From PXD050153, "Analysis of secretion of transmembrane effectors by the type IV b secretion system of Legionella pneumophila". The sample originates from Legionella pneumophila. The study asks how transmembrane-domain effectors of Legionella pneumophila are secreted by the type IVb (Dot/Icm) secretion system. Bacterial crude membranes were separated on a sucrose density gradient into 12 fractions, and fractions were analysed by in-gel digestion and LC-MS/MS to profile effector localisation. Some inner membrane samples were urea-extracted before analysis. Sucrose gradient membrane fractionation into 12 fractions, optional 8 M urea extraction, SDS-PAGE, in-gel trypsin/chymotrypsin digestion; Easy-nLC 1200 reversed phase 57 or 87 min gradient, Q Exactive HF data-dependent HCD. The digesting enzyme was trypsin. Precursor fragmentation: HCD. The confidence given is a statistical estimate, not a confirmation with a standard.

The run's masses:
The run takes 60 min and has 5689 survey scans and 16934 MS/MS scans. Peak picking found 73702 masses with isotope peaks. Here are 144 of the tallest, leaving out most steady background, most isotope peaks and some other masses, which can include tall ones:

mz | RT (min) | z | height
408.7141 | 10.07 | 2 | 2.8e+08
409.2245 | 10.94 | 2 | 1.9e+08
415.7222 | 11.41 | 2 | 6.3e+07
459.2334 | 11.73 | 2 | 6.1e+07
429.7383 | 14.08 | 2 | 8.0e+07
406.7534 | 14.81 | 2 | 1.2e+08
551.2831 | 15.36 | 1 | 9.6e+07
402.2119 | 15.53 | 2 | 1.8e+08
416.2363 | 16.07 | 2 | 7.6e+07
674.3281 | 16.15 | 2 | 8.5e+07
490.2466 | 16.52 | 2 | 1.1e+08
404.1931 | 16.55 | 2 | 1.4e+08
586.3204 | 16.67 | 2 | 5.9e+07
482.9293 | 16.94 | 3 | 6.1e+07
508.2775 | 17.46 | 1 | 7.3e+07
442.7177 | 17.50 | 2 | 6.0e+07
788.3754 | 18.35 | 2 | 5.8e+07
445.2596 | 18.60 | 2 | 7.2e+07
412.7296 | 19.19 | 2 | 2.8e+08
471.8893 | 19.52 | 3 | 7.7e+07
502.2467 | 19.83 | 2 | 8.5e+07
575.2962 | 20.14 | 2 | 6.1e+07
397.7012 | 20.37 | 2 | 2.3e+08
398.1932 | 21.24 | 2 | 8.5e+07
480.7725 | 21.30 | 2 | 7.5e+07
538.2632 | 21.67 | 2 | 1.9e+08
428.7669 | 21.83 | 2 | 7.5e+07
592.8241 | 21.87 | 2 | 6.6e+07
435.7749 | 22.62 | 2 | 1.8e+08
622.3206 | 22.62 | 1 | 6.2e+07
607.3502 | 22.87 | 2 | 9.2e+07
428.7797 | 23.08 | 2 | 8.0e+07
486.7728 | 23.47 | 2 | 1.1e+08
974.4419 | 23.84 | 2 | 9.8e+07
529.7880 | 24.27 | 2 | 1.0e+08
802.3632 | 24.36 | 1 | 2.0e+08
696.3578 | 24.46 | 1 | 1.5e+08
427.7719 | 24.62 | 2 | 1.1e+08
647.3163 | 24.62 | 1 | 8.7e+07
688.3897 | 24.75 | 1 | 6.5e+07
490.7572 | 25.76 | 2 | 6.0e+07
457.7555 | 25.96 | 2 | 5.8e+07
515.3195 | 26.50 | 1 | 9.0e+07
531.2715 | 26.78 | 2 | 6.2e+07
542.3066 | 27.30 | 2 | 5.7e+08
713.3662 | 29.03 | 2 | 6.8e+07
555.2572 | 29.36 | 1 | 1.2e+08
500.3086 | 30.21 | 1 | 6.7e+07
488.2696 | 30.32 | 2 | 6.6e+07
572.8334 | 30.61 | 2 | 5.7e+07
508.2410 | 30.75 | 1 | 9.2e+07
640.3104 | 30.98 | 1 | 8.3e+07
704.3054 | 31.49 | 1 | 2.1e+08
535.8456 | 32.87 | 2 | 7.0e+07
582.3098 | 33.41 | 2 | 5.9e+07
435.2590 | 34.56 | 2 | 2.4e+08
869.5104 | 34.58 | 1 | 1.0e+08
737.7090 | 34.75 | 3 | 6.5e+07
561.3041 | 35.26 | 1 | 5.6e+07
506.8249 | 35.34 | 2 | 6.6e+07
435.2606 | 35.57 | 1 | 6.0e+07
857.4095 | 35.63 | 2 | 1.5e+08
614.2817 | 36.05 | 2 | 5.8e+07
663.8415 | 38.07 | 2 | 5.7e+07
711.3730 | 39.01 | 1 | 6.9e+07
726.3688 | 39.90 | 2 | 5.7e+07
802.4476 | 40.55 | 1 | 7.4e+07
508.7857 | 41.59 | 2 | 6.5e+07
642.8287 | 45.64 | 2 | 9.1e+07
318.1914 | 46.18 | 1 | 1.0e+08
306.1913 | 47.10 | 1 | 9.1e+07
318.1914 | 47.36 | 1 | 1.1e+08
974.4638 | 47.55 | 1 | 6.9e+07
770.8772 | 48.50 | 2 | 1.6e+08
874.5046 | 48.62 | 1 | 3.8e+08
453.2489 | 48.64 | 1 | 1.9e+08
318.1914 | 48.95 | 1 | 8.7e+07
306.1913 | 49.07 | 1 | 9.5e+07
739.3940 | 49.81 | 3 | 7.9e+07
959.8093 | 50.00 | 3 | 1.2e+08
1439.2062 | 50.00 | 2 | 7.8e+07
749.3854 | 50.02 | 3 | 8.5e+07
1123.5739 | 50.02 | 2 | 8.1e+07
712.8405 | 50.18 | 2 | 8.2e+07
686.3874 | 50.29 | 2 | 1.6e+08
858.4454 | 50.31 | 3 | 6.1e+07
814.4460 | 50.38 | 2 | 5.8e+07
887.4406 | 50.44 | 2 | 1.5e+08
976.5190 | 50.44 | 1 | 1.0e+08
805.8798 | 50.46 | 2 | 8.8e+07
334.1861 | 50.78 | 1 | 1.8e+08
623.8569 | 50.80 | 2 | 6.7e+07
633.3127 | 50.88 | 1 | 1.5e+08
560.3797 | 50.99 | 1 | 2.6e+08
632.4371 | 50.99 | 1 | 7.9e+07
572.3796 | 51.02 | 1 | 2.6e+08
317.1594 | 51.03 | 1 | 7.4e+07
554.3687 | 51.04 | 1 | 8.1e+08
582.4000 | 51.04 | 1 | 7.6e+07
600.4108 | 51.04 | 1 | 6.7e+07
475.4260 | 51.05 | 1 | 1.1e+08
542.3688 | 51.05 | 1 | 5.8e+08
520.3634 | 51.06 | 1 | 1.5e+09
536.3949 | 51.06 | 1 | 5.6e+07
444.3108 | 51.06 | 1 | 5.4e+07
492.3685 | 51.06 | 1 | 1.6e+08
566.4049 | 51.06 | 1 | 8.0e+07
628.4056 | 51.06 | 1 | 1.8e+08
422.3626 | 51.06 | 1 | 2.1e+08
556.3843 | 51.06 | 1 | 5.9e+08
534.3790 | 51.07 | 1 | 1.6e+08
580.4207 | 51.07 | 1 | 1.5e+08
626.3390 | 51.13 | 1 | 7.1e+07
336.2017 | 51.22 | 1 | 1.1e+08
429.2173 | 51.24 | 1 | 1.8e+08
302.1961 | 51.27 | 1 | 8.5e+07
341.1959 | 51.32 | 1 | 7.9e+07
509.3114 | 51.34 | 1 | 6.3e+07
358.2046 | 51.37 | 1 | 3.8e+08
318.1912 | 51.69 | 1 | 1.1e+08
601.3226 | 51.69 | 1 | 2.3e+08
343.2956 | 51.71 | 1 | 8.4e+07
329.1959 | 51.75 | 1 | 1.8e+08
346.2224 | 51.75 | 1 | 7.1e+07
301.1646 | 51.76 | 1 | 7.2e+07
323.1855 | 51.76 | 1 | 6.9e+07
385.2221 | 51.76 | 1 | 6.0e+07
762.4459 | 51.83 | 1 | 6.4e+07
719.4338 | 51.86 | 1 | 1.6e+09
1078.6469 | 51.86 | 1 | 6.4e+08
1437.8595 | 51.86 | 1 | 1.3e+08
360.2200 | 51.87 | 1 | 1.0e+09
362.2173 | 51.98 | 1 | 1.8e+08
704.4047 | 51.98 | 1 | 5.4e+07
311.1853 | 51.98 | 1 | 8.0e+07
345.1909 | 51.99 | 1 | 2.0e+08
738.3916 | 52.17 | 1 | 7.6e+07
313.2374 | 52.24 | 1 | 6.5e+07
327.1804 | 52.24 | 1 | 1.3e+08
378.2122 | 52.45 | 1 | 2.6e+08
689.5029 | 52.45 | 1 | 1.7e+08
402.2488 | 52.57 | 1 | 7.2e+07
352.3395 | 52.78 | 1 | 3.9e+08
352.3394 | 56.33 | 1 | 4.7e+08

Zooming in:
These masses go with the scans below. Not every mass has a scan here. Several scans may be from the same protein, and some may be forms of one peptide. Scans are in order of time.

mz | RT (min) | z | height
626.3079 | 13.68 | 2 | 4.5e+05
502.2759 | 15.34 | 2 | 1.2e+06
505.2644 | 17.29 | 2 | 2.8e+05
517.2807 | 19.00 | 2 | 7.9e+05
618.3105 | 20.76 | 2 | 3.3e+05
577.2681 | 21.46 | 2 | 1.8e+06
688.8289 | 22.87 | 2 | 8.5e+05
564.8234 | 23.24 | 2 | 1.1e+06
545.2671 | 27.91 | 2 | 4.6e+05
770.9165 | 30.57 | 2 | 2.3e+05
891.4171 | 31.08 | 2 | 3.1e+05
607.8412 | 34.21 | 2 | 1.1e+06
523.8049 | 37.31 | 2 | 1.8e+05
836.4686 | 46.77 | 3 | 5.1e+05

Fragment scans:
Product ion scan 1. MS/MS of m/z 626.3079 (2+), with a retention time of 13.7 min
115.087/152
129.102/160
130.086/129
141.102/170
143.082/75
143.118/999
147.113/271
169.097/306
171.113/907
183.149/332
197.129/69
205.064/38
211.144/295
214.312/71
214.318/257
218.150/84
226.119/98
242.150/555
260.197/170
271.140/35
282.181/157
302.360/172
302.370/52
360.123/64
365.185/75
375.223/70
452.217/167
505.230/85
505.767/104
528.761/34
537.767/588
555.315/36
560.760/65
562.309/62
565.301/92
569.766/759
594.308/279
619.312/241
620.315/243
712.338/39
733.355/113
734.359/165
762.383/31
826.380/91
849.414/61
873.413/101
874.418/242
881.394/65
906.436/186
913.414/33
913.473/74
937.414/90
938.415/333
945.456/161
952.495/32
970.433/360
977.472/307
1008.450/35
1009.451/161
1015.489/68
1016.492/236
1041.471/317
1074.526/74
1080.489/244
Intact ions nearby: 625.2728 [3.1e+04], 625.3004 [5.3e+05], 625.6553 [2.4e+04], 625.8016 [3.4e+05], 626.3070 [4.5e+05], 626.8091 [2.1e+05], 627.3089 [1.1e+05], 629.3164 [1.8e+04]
Matches:
* LPAGSNM[Oxidation]ISM[Oxidation]AK - 99%
Source protein: Tryptophan/tyrosine permease (C3928_03945, A0A2S6F3G4)
Annotated peaks: 147.11 (y1) | 218.15 (y2) | 365.19 (y3) | 452.22 (y4) | 565.30 (y5) | 712.34 (y6) | 826.38 (y7) | 913.41 (y8) | 970.43 (y9) | 1041.47 (y10) | 569.77 (y11^2+) | 211.14 (b2) | 282.18 (b3) | 129.10 (y1-18) | 130.09 (y1-17) | 762.38 (y7-64) | 849.41 (y8-64) | 906.44 (y9-64) | 977.47 (y10-64) | 1074.53 (y11-64) | 537.77 (y11-64^2+) | 560.76 (y11-18^2+) | 183.15 (a2) | 594.31 (parent-64^2+) | 226.12 (int(PAG))

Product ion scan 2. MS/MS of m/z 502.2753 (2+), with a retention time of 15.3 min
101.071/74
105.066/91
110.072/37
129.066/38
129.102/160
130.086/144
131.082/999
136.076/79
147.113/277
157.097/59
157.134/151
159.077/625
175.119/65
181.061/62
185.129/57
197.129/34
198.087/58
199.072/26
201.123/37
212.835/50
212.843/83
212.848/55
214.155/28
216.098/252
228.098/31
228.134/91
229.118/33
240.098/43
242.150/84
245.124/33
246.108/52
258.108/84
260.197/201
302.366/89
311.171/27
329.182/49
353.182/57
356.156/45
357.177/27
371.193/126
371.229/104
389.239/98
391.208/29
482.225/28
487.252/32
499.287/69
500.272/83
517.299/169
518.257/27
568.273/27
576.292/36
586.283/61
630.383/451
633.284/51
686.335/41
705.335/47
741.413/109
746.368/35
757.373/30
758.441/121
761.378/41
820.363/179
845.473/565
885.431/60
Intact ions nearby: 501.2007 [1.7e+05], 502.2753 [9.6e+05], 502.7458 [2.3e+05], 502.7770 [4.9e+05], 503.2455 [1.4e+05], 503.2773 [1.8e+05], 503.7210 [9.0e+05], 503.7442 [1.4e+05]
Matches:
* SASQLQEIK - 99%
Source protein: Uncharacterized protein (JBK99_15460, A0A378K2E0)
Annotated peaks: 147.11 (y1) | 260.20 (y2) | 389.24 (y3) | 517.30 (y4) | 630.38 (y5) | 758.44 (y6) | 845.47 (y7) | 159.08 (b2) | 246.11 (b3) | 487.25 (b5) | 129.10 (y1-18) | 130.09 (y1-17) | 371.23 (y3-18) | 499.29 (y4-18) | 500.27 (y4-17) | 741.41 (y6-17) | 228.10 (b3-18) | 356.16 (b4-18) | 131.08 (a2) | 198.09 (int(SQ-18)) | 214.16 (int(QL-28)) | 216.10 (int(SQ)) | 240.10 (int(QE-18)) | 242.15 (int(QL)) | 258.11 (int(QE)) | 311.17 (int(SQL-18)) | 329.18 (int(SQL)) | 353.18 (int(LQE-18)) | 371.19 (int(LQE)) | 101.07 (immonium Q)

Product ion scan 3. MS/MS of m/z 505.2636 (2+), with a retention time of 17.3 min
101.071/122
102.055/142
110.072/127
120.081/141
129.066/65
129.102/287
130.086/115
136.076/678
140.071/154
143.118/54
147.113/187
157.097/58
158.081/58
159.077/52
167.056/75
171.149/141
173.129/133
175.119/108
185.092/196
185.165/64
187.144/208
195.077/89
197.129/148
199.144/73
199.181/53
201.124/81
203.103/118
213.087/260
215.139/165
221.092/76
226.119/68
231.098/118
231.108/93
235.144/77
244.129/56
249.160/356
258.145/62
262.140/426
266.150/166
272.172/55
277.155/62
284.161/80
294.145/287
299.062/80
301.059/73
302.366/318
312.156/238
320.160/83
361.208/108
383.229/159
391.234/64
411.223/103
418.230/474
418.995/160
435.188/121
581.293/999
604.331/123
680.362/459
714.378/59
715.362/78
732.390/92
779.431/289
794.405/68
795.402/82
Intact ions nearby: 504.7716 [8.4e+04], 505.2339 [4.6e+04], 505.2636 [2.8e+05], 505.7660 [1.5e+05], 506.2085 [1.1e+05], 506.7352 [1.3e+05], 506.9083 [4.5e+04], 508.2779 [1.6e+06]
Matches:
* ETVVYGVDK - 99%
Source protein: Transport permease protein (wzm, Q9RDZ4)
Annotated peaks: 147.11 (y1) | 262.14 (y2) | 361.21 (y3) | 418.23 (y4) | 581.29 (y5) | 680.36 (y6) | 779.43 (y7) | 231.10 (b2) | 129.10 (y1-18) | 130.09 (y1-17) | 244.13 (y2-18) | 213.09 (b2-18) | 312.16 (b3-18) | 411.22 (b4-18) | 102.06 (a1) | 203.10 (a2) | 157.10 (int(GV)) | 171.15 (int(VV-28)) | 173.13 (int(TV-28)) | 199.14 (int(VV)) | 201.12 (int(TV)) | 221.09 (int(YG)) | 320.16 (int(VYG)) | 435.19 (int(YGVD)) | 136.08 (immonium Y)

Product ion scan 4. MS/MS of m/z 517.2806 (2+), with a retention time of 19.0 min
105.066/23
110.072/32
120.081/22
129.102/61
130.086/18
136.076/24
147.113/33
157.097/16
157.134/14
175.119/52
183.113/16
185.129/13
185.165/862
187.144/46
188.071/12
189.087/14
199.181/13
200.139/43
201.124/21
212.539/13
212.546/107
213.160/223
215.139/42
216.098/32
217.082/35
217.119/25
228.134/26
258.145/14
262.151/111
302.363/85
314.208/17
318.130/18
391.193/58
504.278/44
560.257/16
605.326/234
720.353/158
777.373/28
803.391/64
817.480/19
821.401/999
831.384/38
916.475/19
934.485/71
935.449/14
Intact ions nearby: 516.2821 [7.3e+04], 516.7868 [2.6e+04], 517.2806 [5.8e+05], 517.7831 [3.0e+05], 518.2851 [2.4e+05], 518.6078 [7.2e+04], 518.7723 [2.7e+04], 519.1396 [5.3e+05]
Matches:
* VITDTLESR - 99%
Source protein: Glutamine--fructose-6-phosphate aminotransferase [isomerizing] (glmS, Q5ZRP4)
Annotated peaks: 175.12 (y1) | 262.15 (y2) | 391.19 (y3) | 504.28 (y4) | 605.33 (y5) | 720.35 (y6) | 821.40 (y7) | 934.49 (y8) | 213.16 (b2) | 314.21 (b3) | 803.39 (y7-18) | 916.48 (y8-18) | 185.17 (a2) | 187.14 (int(IT-28)) | 189.09 (int(TD-28)) | 215.14 (int(IT)) | 217.08 (int(TD)) | 318.13 (int(TDT))

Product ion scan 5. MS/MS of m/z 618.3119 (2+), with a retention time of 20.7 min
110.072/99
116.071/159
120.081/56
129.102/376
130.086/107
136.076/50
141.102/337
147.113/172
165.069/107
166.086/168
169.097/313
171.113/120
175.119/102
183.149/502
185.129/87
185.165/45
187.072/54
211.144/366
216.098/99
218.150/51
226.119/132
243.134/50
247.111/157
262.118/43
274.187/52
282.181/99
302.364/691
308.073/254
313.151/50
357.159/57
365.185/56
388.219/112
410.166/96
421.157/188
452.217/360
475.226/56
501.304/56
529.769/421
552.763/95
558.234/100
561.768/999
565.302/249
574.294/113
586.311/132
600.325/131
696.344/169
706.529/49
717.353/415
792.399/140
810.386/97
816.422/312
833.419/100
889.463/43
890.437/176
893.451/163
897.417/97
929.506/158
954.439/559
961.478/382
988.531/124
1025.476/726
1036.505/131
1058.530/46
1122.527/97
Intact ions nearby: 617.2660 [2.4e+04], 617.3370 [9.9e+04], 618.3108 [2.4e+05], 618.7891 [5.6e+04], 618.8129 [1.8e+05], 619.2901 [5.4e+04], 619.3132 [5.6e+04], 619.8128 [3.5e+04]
Relative to scan 1, the neutral mass is about 15.99 Da lighter. Shared peaks include scan 1's b2, b3, y1, y2, y3, y4 and y5. Moved by the same mass: that scan's y6 to 696.34, y7 to 810.39, y8 to 897.42, y9 to 954.44, y10 to 1025.48.
Matches:
* LPAGSNMISM[Oxidation]AK - 99%
Source protein: Tryptophan/tyrosine permease (C3928_03945, A0A2S6F3G4)
Annotated peaks: 147.11 (y1) | 218.15 (y2) | 365.19 (y3) | 452.22 (y4) | 565.30 (y5) | 696.34 (y6) | 810.39 (y7) | 897.42 (y8) | 954.44 (y9) | 1025.48 (y10) | 1122.53 (y11) | 561.77 (y11^2+) | 211.14 (b2) | 282.18 (b3) | 129.10 (y1-18) | 130.09 (y1-17) | 388.22 (y4-64) | 501.30 (y5-64) | 833.42 (y8-64) | 890.44 (y9-64) | 961.48 (y10-64) | 1058.53 (y11-64) | 529.77 (y11-64^2+) | 552.76 (y11-18^2+) | 183.15 (a2) | 586.31 (parent-64^2+) | 216.10 (int(AGS)) | 226.12 (int(PAG)) | 313.15 (int(PAGS)) | 558.23 (int(PAGSNM))

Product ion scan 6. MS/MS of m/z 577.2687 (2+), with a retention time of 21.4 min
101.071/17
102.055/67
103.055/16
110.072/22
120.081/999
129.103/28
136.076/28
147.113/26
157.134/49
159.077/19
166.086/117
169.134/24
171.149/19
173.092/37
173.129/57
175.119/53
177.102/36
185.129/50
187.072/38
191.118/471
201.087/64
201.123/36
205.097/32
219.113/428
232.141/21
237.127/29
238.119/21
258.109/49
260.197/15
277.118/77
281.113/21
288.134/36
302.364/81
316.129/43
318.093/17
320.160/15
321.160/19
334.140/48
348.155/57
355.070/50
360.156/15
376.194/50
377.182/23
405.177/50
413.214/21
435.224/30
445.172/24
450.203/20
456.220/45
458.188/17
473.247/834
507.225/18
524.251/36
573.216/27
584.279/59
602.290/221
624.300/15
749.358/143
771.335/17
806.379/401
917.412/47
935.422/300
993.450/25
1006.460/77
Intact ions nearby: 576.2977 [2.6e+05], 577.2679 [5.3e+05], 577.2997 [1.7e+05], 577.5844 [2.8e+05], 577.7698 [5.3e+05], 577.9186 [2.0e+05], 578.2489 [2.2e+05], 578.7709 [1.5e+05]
Matches: not identified

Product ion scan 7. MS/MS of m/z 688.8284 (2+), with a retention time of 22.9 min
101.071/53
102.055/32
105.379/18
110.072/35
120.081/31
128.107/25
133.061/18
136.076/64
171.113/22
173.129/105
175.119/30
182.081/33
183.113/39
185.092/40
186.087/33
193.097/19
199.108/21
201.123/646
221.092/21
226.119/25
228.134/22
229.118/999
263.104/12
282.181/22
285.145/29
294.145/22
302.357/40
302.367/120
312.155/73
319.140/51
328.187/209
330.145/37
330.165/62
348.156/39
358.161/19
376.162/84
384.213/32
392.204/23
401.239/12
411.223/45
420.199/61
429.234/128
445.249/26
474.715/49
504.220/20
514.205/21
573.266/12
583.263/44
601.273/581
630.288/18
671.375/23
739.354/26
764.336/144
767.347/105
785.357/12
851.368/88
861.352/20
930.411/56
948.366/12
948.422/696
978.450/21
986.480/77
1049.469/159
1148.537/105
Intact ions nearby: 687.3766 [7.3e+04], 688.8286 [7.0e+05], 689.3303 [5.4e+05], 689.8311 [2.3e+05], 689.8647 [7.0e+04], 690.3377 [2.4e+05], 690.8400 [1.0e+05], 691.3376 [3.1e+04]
Matches:
* VEVTPSYPQGHY - 99%
Source protein: Uncharacterized protein (C3928_04340, A0A2S6F1F1)
Annotated peaks: 182.08 (y1) | 319.14 (y2) | 376.16 (y3) | 504.22 (y4) | 601.27 (y5) | 764.34 (y6) | 851.37 (y7) | 948.42 (y8) | 474.72 (y8^2+) | 1049.47 (y9) | 1148.54 (y10) | 229.12 (b2) | 328.19 (b3) | 429.23 (b4) | 930.41 (y8-18) | 630.29 (y11-18^2+) | 411.22 (b4-18) | 201.12 (a2) | 401.24 (a4) | 171.11 (int(TP-28)) | 185.09 (int(PS)) | 186.09 (int(QG)) | 199.11 (int(TP)) | 226.12 (int(PQ)) | 312.16 (int(EVT-18)) | 330.15 (int(PSY-18)) | 330.17 (int(EVT)) | 348.16 (int(PSY)) | 420.20 (int(PQGH)) | 573.27 (int(PSYPQ)) | 101.07 (immonium Q) | 102.06 (immonium E) | 110.07 (immonium H) | 136.08 (immonium Y)

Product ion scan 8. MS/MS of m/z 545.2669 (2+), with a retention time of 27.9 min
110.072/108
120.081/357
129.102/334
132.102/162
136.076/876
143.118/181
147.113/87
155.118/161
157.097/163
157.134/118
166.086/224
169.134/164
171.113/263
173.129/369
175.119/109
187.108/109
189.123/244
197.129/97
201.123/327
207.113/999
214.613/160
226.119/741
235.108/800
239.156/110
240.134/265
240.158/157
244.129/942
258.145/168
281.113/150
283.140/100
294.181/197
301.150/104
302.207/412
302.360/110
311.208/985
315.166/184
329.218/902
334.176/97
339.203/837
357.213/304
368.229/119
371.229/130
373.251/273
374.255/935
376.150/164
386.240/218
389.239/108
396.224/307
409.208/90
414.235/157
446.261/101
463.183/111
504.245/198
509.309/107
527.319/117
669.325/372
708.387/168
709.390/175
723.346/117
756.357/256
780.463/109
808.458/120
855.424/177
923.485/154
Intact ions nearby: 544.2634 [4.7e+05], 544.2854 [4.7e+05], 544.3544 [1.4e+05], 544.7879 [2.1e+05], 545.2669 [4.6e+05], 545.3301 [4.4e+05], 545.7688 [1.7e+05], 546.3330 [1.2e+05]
Matches:
* AYVSPYDKF - 99%
Source protein: Uncharacterized protein (JBK99_15460, A0A378K2E0)
Annotated peaks: 166.09 (y1) | 294.18 (y2) | 409.21 (y3) | 669.33 (y5) | 756.36 (y6) | 855.42 (y7) | 235.11 (b2) | 334.18 (b3) | 207.11 (a2) | 376.15 (int(PYD)) | 463.18 (int(SPYD)) | 504.25 (int(PYDK)) | 120.08 (immonium F) | 136.08 (immonium Y)

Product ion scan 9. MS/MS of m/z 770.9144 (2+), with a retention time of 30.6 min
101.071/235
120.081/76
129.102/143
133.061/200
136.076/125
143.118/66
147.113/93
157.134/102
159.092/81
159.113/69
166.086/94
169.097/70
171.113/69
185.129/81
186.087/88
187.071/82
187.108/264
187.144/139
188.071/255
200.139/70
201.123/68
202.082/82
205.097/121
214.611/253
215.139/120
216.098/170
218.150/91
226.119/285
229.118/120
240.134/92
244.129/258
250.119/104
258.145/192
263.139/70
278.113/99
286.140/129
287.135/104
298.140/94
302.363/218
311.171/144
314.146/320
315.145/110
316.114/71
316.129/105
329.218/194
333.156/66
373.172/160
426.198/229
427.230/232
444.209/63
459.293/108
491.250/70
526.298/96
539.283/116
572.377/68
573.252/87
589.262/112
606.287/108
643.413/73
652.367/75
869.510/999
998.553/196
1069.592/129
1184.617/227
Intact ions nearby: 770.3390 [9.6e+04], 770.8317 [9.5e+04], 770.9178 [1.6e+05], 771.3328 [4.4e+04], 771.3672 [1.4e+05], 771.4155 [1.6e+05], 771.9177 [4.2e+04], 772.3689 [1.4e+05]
Matches:
* VSGLDAEPEAIQIAK - 99%
Source protein: Ubiquinone biosynthesis O-methyltransferase (ubiG, Q5ZUU3)
Annotated peaks: 147.11 (y1) | 218.15 (y2) | 459.29 (y4) | 572.38 (y5) | 643.41 (y6) | 869.51 (y8) | 998.55 (y9) | 1069.59 (y10) | 1184.62 (y11) | 187.11 (b2) | 244.13 (b3) | 129.10 (y1-18) | 200.14 (y2-18) | 201.12 (y2-17) | 526.30 (y10-18^2+) | 169.10 (b2-18) | 226.12 (b3-18) | 159.11 (a2) | 240.13 (int(SGL-18)) | 258.15 (int(SGL)) | 286.14 (int(GLD)) | 298.14 (int(AEP)) | 316.11 (int(DAE)) | 373.17 (int(SGLD)) | 539.28 (int(PEAIQ)) | 652.37 (int(PEAIQI)) | 101.07 (immonium Q)

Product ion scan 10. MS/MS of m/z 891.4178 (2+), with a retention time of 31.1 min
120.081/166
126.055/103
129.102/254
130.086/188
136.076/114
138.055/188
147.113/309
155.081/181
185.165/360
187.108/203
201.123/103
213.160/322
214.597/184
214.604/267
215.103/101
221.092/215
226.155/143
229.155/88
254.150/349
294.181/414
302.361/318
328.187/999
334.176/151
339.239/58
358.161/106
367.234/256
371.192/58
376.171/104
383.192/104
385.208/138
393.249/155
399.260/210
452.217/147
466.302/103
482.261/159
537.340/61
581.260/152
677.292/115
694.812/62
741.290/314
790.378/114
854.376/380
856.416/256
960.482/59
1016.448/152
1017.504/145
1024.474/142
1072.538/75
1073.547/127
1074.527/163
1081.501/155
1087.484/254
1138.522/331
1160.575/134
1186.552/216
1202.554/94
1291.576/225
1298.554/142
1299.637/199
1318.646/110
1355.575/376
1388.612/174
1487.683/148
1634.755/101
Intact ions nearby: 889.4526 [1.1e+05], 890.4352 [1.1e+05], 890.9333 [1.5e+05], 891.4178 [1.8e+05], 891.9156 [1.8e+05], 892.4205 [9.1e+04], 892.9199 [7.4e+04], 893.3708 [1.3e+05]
Matches:
* VLDVGC[Carbamidomethyl]GGGILC[Carbamidomethyl]ESM[Oxidation]AK - 99%
Source protein: Ubiquinone biosynthesis O-methyltransferase (ubiG, Q5ZUU3)
Annotated peaks: 147.11 (y1) | 452.22 (y4) | 581.26 (y5) | 741.29 (y6) | 854.38 (y7) | 1024.47 (y9) | 1081.50 (y10) | 1138.52 (y11) | 1298.55 (y12) | 1355.58 (y13) | 213.16 (b2) | 328.19 (b3) | 129.10 (y1-18) | 130.09 (y1-17) | 201.12 (y2-17) | 677.29 (y6-64) | 790.38 (y7-64) | 960.48 (y9-64) | 1017.50 (y10-64) | 1074.53 (y11-64) | 1291.58 (y13-64) | 185.17 (a2) | 385.21 (int(LDVG))

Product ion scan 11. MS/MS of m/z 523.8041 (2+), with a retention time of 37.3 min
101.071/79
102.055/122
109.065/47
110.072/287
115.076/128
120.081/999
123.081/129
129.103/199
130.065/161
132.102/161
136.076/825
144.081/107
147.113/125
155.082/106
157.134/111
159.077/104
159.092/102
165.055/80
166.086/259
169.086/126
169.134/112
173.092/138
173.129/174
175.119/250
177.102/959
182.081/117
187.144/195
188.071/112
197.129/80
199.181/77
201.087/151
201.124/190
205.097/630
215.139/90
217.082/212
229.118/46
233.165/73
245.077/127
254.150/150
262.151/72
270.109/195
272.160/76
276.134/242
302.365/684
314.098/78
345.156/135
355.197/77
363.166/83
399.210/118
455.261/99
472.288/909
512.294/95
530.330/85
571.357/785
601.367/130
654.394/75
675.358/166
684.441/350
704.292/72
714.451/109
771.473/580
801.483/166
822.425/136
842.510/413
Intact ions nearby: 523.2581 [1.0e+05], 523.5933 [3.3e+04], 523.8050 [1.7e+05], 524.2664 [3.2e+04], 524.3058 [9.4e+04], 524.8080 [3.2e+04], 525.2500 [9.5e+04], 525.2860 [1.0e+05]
Matches:
* GFASIVPSLR - 99%
Source protein: Tryptophan/tyrosine permease (C3928_03945, A0A2S6F3G4)
Annotated peaks: 175.12 (y1) | 472.29 (y4) | 571.36 (y5) | 684.44 (y6) | 771.47 (y7) | 842.51 (y8) | 205.10 (b2) | 276.13 (b3) | 363.17 (b4) | 455.26 (y4-17) | 345.16 (b4-18) | 177.10 (a2) | 159.08 (int(AS)) | 169.13 (int(VP-28)) | 173.13 (int(SI-28)) | 197.13 (int(VP)) | 201.12 (int(SI)) | 254.15 (int(ASI-18)) | 272.16 (int(ASI)) | 120.08 (immonium F)

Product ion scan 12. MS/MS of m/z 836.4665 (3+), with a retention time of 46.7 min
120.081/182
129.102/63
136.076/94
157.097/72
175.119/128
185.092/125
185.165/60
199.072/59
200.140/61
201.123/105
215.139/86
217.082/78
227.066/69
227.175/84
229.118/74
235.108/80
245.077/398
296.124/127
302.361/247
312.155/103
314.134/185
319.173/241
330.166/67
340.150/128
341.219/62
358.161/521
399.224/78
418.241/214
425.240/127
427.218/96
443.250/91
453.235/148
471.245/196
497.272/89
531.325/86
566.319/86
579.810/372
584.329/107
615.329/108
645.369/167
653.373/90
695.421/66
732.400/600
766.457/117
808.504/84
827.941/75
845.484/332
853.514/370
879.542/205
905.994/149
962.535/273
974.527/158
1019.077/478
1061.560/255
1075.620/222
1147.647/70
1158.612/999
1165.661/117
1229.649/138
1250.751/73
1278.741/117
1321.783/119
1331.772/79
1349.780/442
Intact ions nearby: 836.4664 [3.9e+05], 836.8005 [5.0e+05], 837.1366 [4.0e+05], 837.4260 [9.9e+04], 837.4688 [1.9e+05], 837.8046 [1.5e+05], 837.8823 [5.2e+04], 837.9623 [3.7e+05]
Matches:
* EDLILLRPGTGIAPSEISNIVGSR - 99%
Source protein: N,N'-diacetyllegionaminic acid synthase (neuB, Q5ZXH9)
Annotated peaks: 175.12 (y1) | 319.17 (y3) | 418.24 (y4) | 531.33 (y5) | 645.37 (y6) | 732.40 (y7) | 845.48 (y8) | 974.53 (y9) | 1061.56 (y10) | 1158.61 (y11) | 579.81 (y11^2+) | 1229.65 (y12) | 615.33 (y12^2+) | 827.94 (y17^2+) | 905.99 (y18^2+) | 962.54 (y19^2+) | 1019.08 (y20^2+) | 1075.62 (y21^2+) | 245.08 (b2) | 358.16 (b3) | 471.25 (b4) | 584.33 (b5) | 853.51 (b7) | 1165.66 (b11) | 1278.74 (b12) | 1349.78 (b13) | 227.07 (b2-18) | 340.15 (b3-18) | 453.24 (b4-18) | 566.32 (b5-18) | 1147.65 (b11-18) | 1331.77 (b13-18) | 217.08 (a2) | 330.17 (a3) | 443.25 (a4) | 1250.75 (a12) | 1321.78 (a13) | 129.10 (int(VG-28)) | 157.10 (int(VG)) | 185.09 (int(PS)) | 201.12 (int(IS)) | 227.18 (int(LI)) | 229.12 (int(DL)) | 296.12 (int(PSE-18)) | 314.13 (int(PSE)) | 427.22 (int(PSEI)) | 497.27 (int(PGTGIA))

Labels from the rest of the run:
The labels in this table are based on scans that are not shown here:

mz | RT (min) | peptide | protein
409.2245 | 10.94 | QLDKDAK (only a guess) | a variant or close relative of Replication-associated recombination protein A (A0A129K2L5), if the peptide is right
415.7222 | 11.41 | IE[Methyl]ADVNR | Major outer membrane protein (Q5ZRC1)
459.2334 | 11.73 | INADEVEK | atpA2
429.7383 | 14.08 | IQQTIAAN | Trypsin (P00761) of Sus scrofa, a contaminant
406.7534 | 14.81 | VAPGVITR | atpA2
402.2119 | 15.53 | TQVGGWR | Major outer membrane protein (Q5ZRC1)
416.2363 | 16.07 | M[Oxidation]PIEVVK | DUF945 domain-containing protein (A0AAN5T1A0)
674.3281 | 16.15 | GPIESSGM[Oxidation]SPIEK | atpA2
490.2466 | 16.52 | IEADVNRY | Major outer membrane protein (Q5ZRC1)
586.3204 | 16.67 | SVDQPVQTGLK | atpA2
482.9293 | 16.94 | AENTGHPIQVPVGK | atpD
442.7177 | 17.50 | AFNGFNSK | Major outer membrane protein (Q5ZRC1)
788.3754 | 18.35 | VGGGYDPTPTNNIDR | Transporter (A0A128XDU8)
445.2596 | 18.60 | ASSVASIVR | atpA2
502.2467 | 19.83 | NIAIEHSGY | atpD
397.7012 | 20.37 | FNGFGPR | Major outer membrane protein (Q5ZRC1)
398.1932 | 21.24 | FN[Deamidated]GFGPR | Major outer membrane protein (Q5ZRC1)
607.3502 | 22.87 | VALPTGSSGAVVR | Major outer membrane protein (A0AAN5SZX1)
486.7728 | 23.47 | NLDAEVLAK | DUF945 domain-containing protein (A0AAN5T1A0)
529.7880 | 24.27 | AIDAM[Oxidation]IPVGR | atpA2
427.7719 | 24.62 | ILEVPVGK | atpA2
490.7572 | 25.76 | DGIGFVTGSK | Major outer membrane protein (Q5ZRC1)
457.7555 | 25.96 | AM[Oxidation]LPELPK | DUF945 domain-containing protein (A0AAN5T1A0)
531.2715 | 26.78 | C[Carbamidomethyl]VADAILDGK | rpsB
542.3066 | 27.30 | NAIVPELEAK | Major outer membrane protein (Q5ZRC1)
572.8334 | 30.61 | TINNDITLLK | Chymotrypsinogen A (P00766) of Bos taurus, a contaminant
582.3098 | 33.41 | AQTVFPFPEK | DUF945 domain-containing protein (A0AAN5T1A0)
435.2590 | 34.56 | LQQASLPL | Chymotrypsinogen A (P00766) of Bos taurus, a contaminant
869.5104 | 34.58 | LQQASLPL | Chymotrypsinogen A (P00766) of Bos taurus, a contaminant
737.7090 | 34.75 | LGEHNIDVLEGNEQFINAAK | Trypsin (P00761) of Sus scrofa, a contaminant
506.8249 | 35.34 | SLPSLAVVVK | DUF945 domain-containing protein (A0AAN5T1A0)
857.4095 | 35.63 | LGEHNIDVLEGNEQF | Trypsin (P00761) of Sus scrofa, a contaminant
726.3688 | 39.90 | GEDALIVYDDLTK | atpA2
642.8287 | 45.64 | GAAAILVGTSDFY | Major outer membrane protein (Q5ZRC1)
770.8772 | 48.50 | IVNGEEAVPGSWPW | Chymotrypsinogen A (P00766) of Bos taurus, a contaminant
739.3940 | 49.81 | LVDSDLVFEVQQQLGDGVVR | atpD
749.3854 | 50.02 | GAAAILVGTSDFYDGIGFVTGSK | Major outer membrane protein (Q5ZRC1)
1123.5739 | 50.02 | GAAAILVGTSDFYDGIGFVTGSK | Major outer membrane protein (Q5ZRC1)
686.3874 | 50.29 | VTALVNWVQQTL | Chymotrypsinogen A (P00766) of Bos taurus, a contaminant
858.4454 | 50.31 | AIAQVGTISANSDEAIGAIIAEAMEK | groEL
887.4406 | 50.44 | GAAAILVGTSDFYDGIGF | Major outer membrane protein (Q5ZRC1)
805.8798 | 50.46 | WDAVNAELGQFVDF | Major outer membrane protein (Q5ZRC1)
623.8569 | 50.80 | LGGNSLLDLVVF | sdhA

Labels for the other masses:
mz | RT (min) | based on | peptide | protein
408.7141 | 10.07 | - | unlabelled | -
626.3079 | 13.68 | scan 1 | LPAGSNM[Oxidation]ISM[Oxidation]AK | Tryptophan/tyrosine permease (A0A2S6F3G4)
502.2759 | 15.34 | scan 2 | SASQLQEIK | Uncharacterized protein (A0A378K2E0)
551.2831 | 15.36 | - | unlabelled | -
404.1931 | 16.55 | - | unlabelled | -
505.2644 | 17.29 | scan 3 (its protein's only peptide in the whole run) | ETVVYGVDK | wzm (rests on one peptide)
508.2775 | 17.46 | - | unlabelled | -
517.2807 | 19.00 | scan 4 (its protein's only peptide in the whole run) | VITDTLESR | glmS (rests on one peptide)
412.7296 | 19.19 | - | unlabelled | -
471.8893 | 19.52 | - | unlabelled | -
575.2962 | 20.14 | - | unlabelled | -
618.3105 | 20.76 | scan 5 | LPAGSNMISM[Oxidation]AK | Tryptophan/tyrosine permease (A0A2S6F3G4)
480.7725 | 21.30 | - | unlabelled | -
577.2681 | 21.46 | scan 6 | unlabelled | -
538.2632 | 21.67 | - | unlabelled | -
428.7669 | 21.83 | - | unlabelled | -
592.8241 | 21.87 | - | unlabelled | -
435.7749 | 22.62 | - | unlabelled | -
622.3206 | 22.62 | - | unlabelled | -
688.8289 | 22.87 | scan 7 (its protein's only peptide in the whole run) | VEVTPSYPQGHY | Uncharacterized protein (A0A2S6F1F1) (rests on one peptide)
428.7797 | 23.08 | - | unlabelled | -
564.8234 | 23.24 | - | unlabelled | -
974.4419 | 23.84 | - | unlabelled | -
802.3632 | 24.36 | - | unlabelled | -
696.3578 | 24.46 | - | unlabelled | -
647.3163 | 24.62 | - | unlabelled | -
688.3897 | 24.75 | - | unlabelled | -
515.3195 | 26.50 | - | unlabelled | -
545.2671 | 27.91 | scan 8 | AYVSPYDKF | Uncharacterized protein (A0A378K2E0)
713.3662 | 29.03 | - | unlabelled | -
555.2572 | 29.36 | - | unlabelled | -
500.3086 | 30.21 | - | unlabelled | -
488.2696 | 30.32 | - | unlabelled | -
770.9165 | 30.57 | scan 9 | VSGLDAEPEAIQIAK | ubiG
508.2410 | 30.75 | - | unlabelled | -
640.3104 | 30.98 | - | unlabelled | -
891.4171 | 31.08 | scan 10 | VLDVGC[Carbamidomethyl]GGGILC[Carbamidomethyl]ESM[Oxidation]AK | ubiG
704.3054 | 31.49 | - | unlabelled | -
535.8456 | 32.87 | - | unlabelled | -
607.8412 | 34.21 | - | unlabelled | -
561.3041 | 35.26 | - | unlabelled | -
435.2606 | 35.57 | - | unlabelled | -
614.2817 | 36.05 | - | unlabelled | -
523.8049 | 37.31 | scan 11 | GFASIVPSLR | Tryptophan/tyrosine permease (A0A2S6F3G4)
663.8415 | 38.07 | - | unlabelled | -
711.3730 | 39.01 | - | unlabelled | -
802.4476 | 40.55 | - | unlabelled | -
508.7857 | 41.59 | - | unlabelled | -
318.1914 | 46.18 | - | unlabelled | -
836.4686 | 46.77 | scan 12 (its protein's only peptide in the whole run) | EDLILLRPGTGIAPSEISNIVGSR | neuB (rests on one peptide)
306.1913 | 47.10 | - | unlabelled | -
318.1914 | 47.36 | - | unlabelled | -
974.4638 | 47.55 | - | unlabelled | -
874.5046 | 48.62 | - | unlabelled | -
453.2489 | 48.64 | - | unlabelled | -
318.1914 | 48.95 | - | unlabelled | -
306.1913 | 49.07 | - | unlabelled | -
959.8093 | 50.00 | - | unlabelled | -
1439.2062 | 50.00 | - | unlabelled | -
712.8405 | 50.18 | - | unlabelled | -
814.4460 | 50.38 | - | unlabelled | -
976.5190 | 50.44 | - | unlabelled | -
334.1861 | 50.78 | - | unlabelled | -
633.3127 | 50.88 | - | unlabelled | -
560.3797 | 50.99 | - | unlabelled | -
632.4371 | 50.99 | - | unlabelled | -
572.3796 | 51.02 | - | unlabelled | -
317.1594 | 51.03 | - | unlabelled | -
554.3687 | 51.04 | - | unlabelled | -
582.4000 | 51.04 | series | probably a PEG-type polymer or detergent, in a series with steps of C2H4O | -
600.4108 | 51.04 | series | probably a PEG-type polymer or detergent, in a series with steps of C2H4O | -
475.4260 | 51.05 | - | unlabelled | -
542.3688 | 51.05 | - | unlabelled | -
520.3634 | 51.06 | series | probably a PEG-type polymer or detergent, in a series with steps of C2H4O | -
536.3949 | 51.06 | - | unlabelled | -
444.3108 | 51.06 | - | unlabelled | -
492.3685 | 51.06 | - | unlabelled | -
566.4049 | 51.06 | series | probably a PEG-type polymer or detergent, in a series with steps of C2H4O | -
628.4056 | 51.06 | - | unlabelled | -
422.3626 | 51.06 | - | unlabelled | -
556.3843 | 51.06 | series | probably a PEG-type polymer or detergent, in a series with steps of C2H4O | -
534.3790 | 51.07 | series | probably a PEG-type polymer or detergent, in a series with steps of C2H4O | -
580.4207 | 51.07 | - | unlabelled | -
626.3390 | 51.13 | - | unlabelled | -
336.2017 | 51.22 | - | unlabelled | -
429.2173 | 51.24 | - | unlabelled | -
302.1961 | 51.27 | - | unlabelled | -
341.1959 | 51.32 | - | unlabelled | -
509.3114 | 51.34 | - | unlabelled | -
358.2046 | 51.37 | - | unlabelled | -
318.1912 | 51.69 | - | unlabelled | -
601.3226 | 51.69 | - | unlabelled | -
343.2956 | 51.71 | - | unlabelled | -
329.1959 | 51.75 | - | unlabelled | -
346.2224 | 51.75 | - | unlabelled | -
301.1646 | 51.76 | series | probably a PEG-type polymer or detergent, in a series with steps of C2H4O | -
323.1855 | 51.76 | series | probably a PEG-type polymer or detergent, in a series with steps of C2H4O | -
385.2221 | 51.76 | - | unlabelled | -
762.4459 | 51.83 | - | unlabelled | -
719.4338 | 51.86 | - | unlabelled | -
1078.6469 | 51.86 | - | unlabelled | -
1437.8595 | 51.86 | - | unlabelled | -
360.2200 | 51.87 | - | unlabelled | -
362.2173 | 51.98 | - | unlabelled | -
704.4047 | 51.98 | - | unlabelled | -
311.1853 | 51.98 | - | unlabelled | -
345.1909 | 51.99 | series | probably a PEG-type polymer or detergent, in a series with steps of C2H4O | -
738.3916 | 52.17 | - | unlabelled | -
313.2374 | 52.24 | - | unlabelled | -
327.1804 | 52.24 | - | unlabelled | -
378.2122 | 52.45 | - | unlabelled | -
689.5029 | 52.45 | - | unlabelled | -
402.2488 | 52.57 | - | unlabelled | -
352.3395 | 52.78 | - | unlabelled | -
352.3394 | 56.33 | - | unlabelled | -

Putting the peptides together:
- Scans 1, 5 and 11: 2 peptides of Tryptophan/tyrosine permease (C3928_03945, A0A2S6F3G4). These scans cover residues 72-83 and 203-212 of its 408 residues.
- Scans 2 and 8: 2 peptides of Uncharacterized protein (JBK99_15460, A0A378K2E0). These scans cover residues 9-17 and 28-36 of its 61 residues.
- Scans 9 and 10: 2 peptides of Ubiquinone biosynthesis O-methyltransferase (ubiG, Q5ZUU3). These scans cover residues 55-71 and 76-90 of its 230 residues.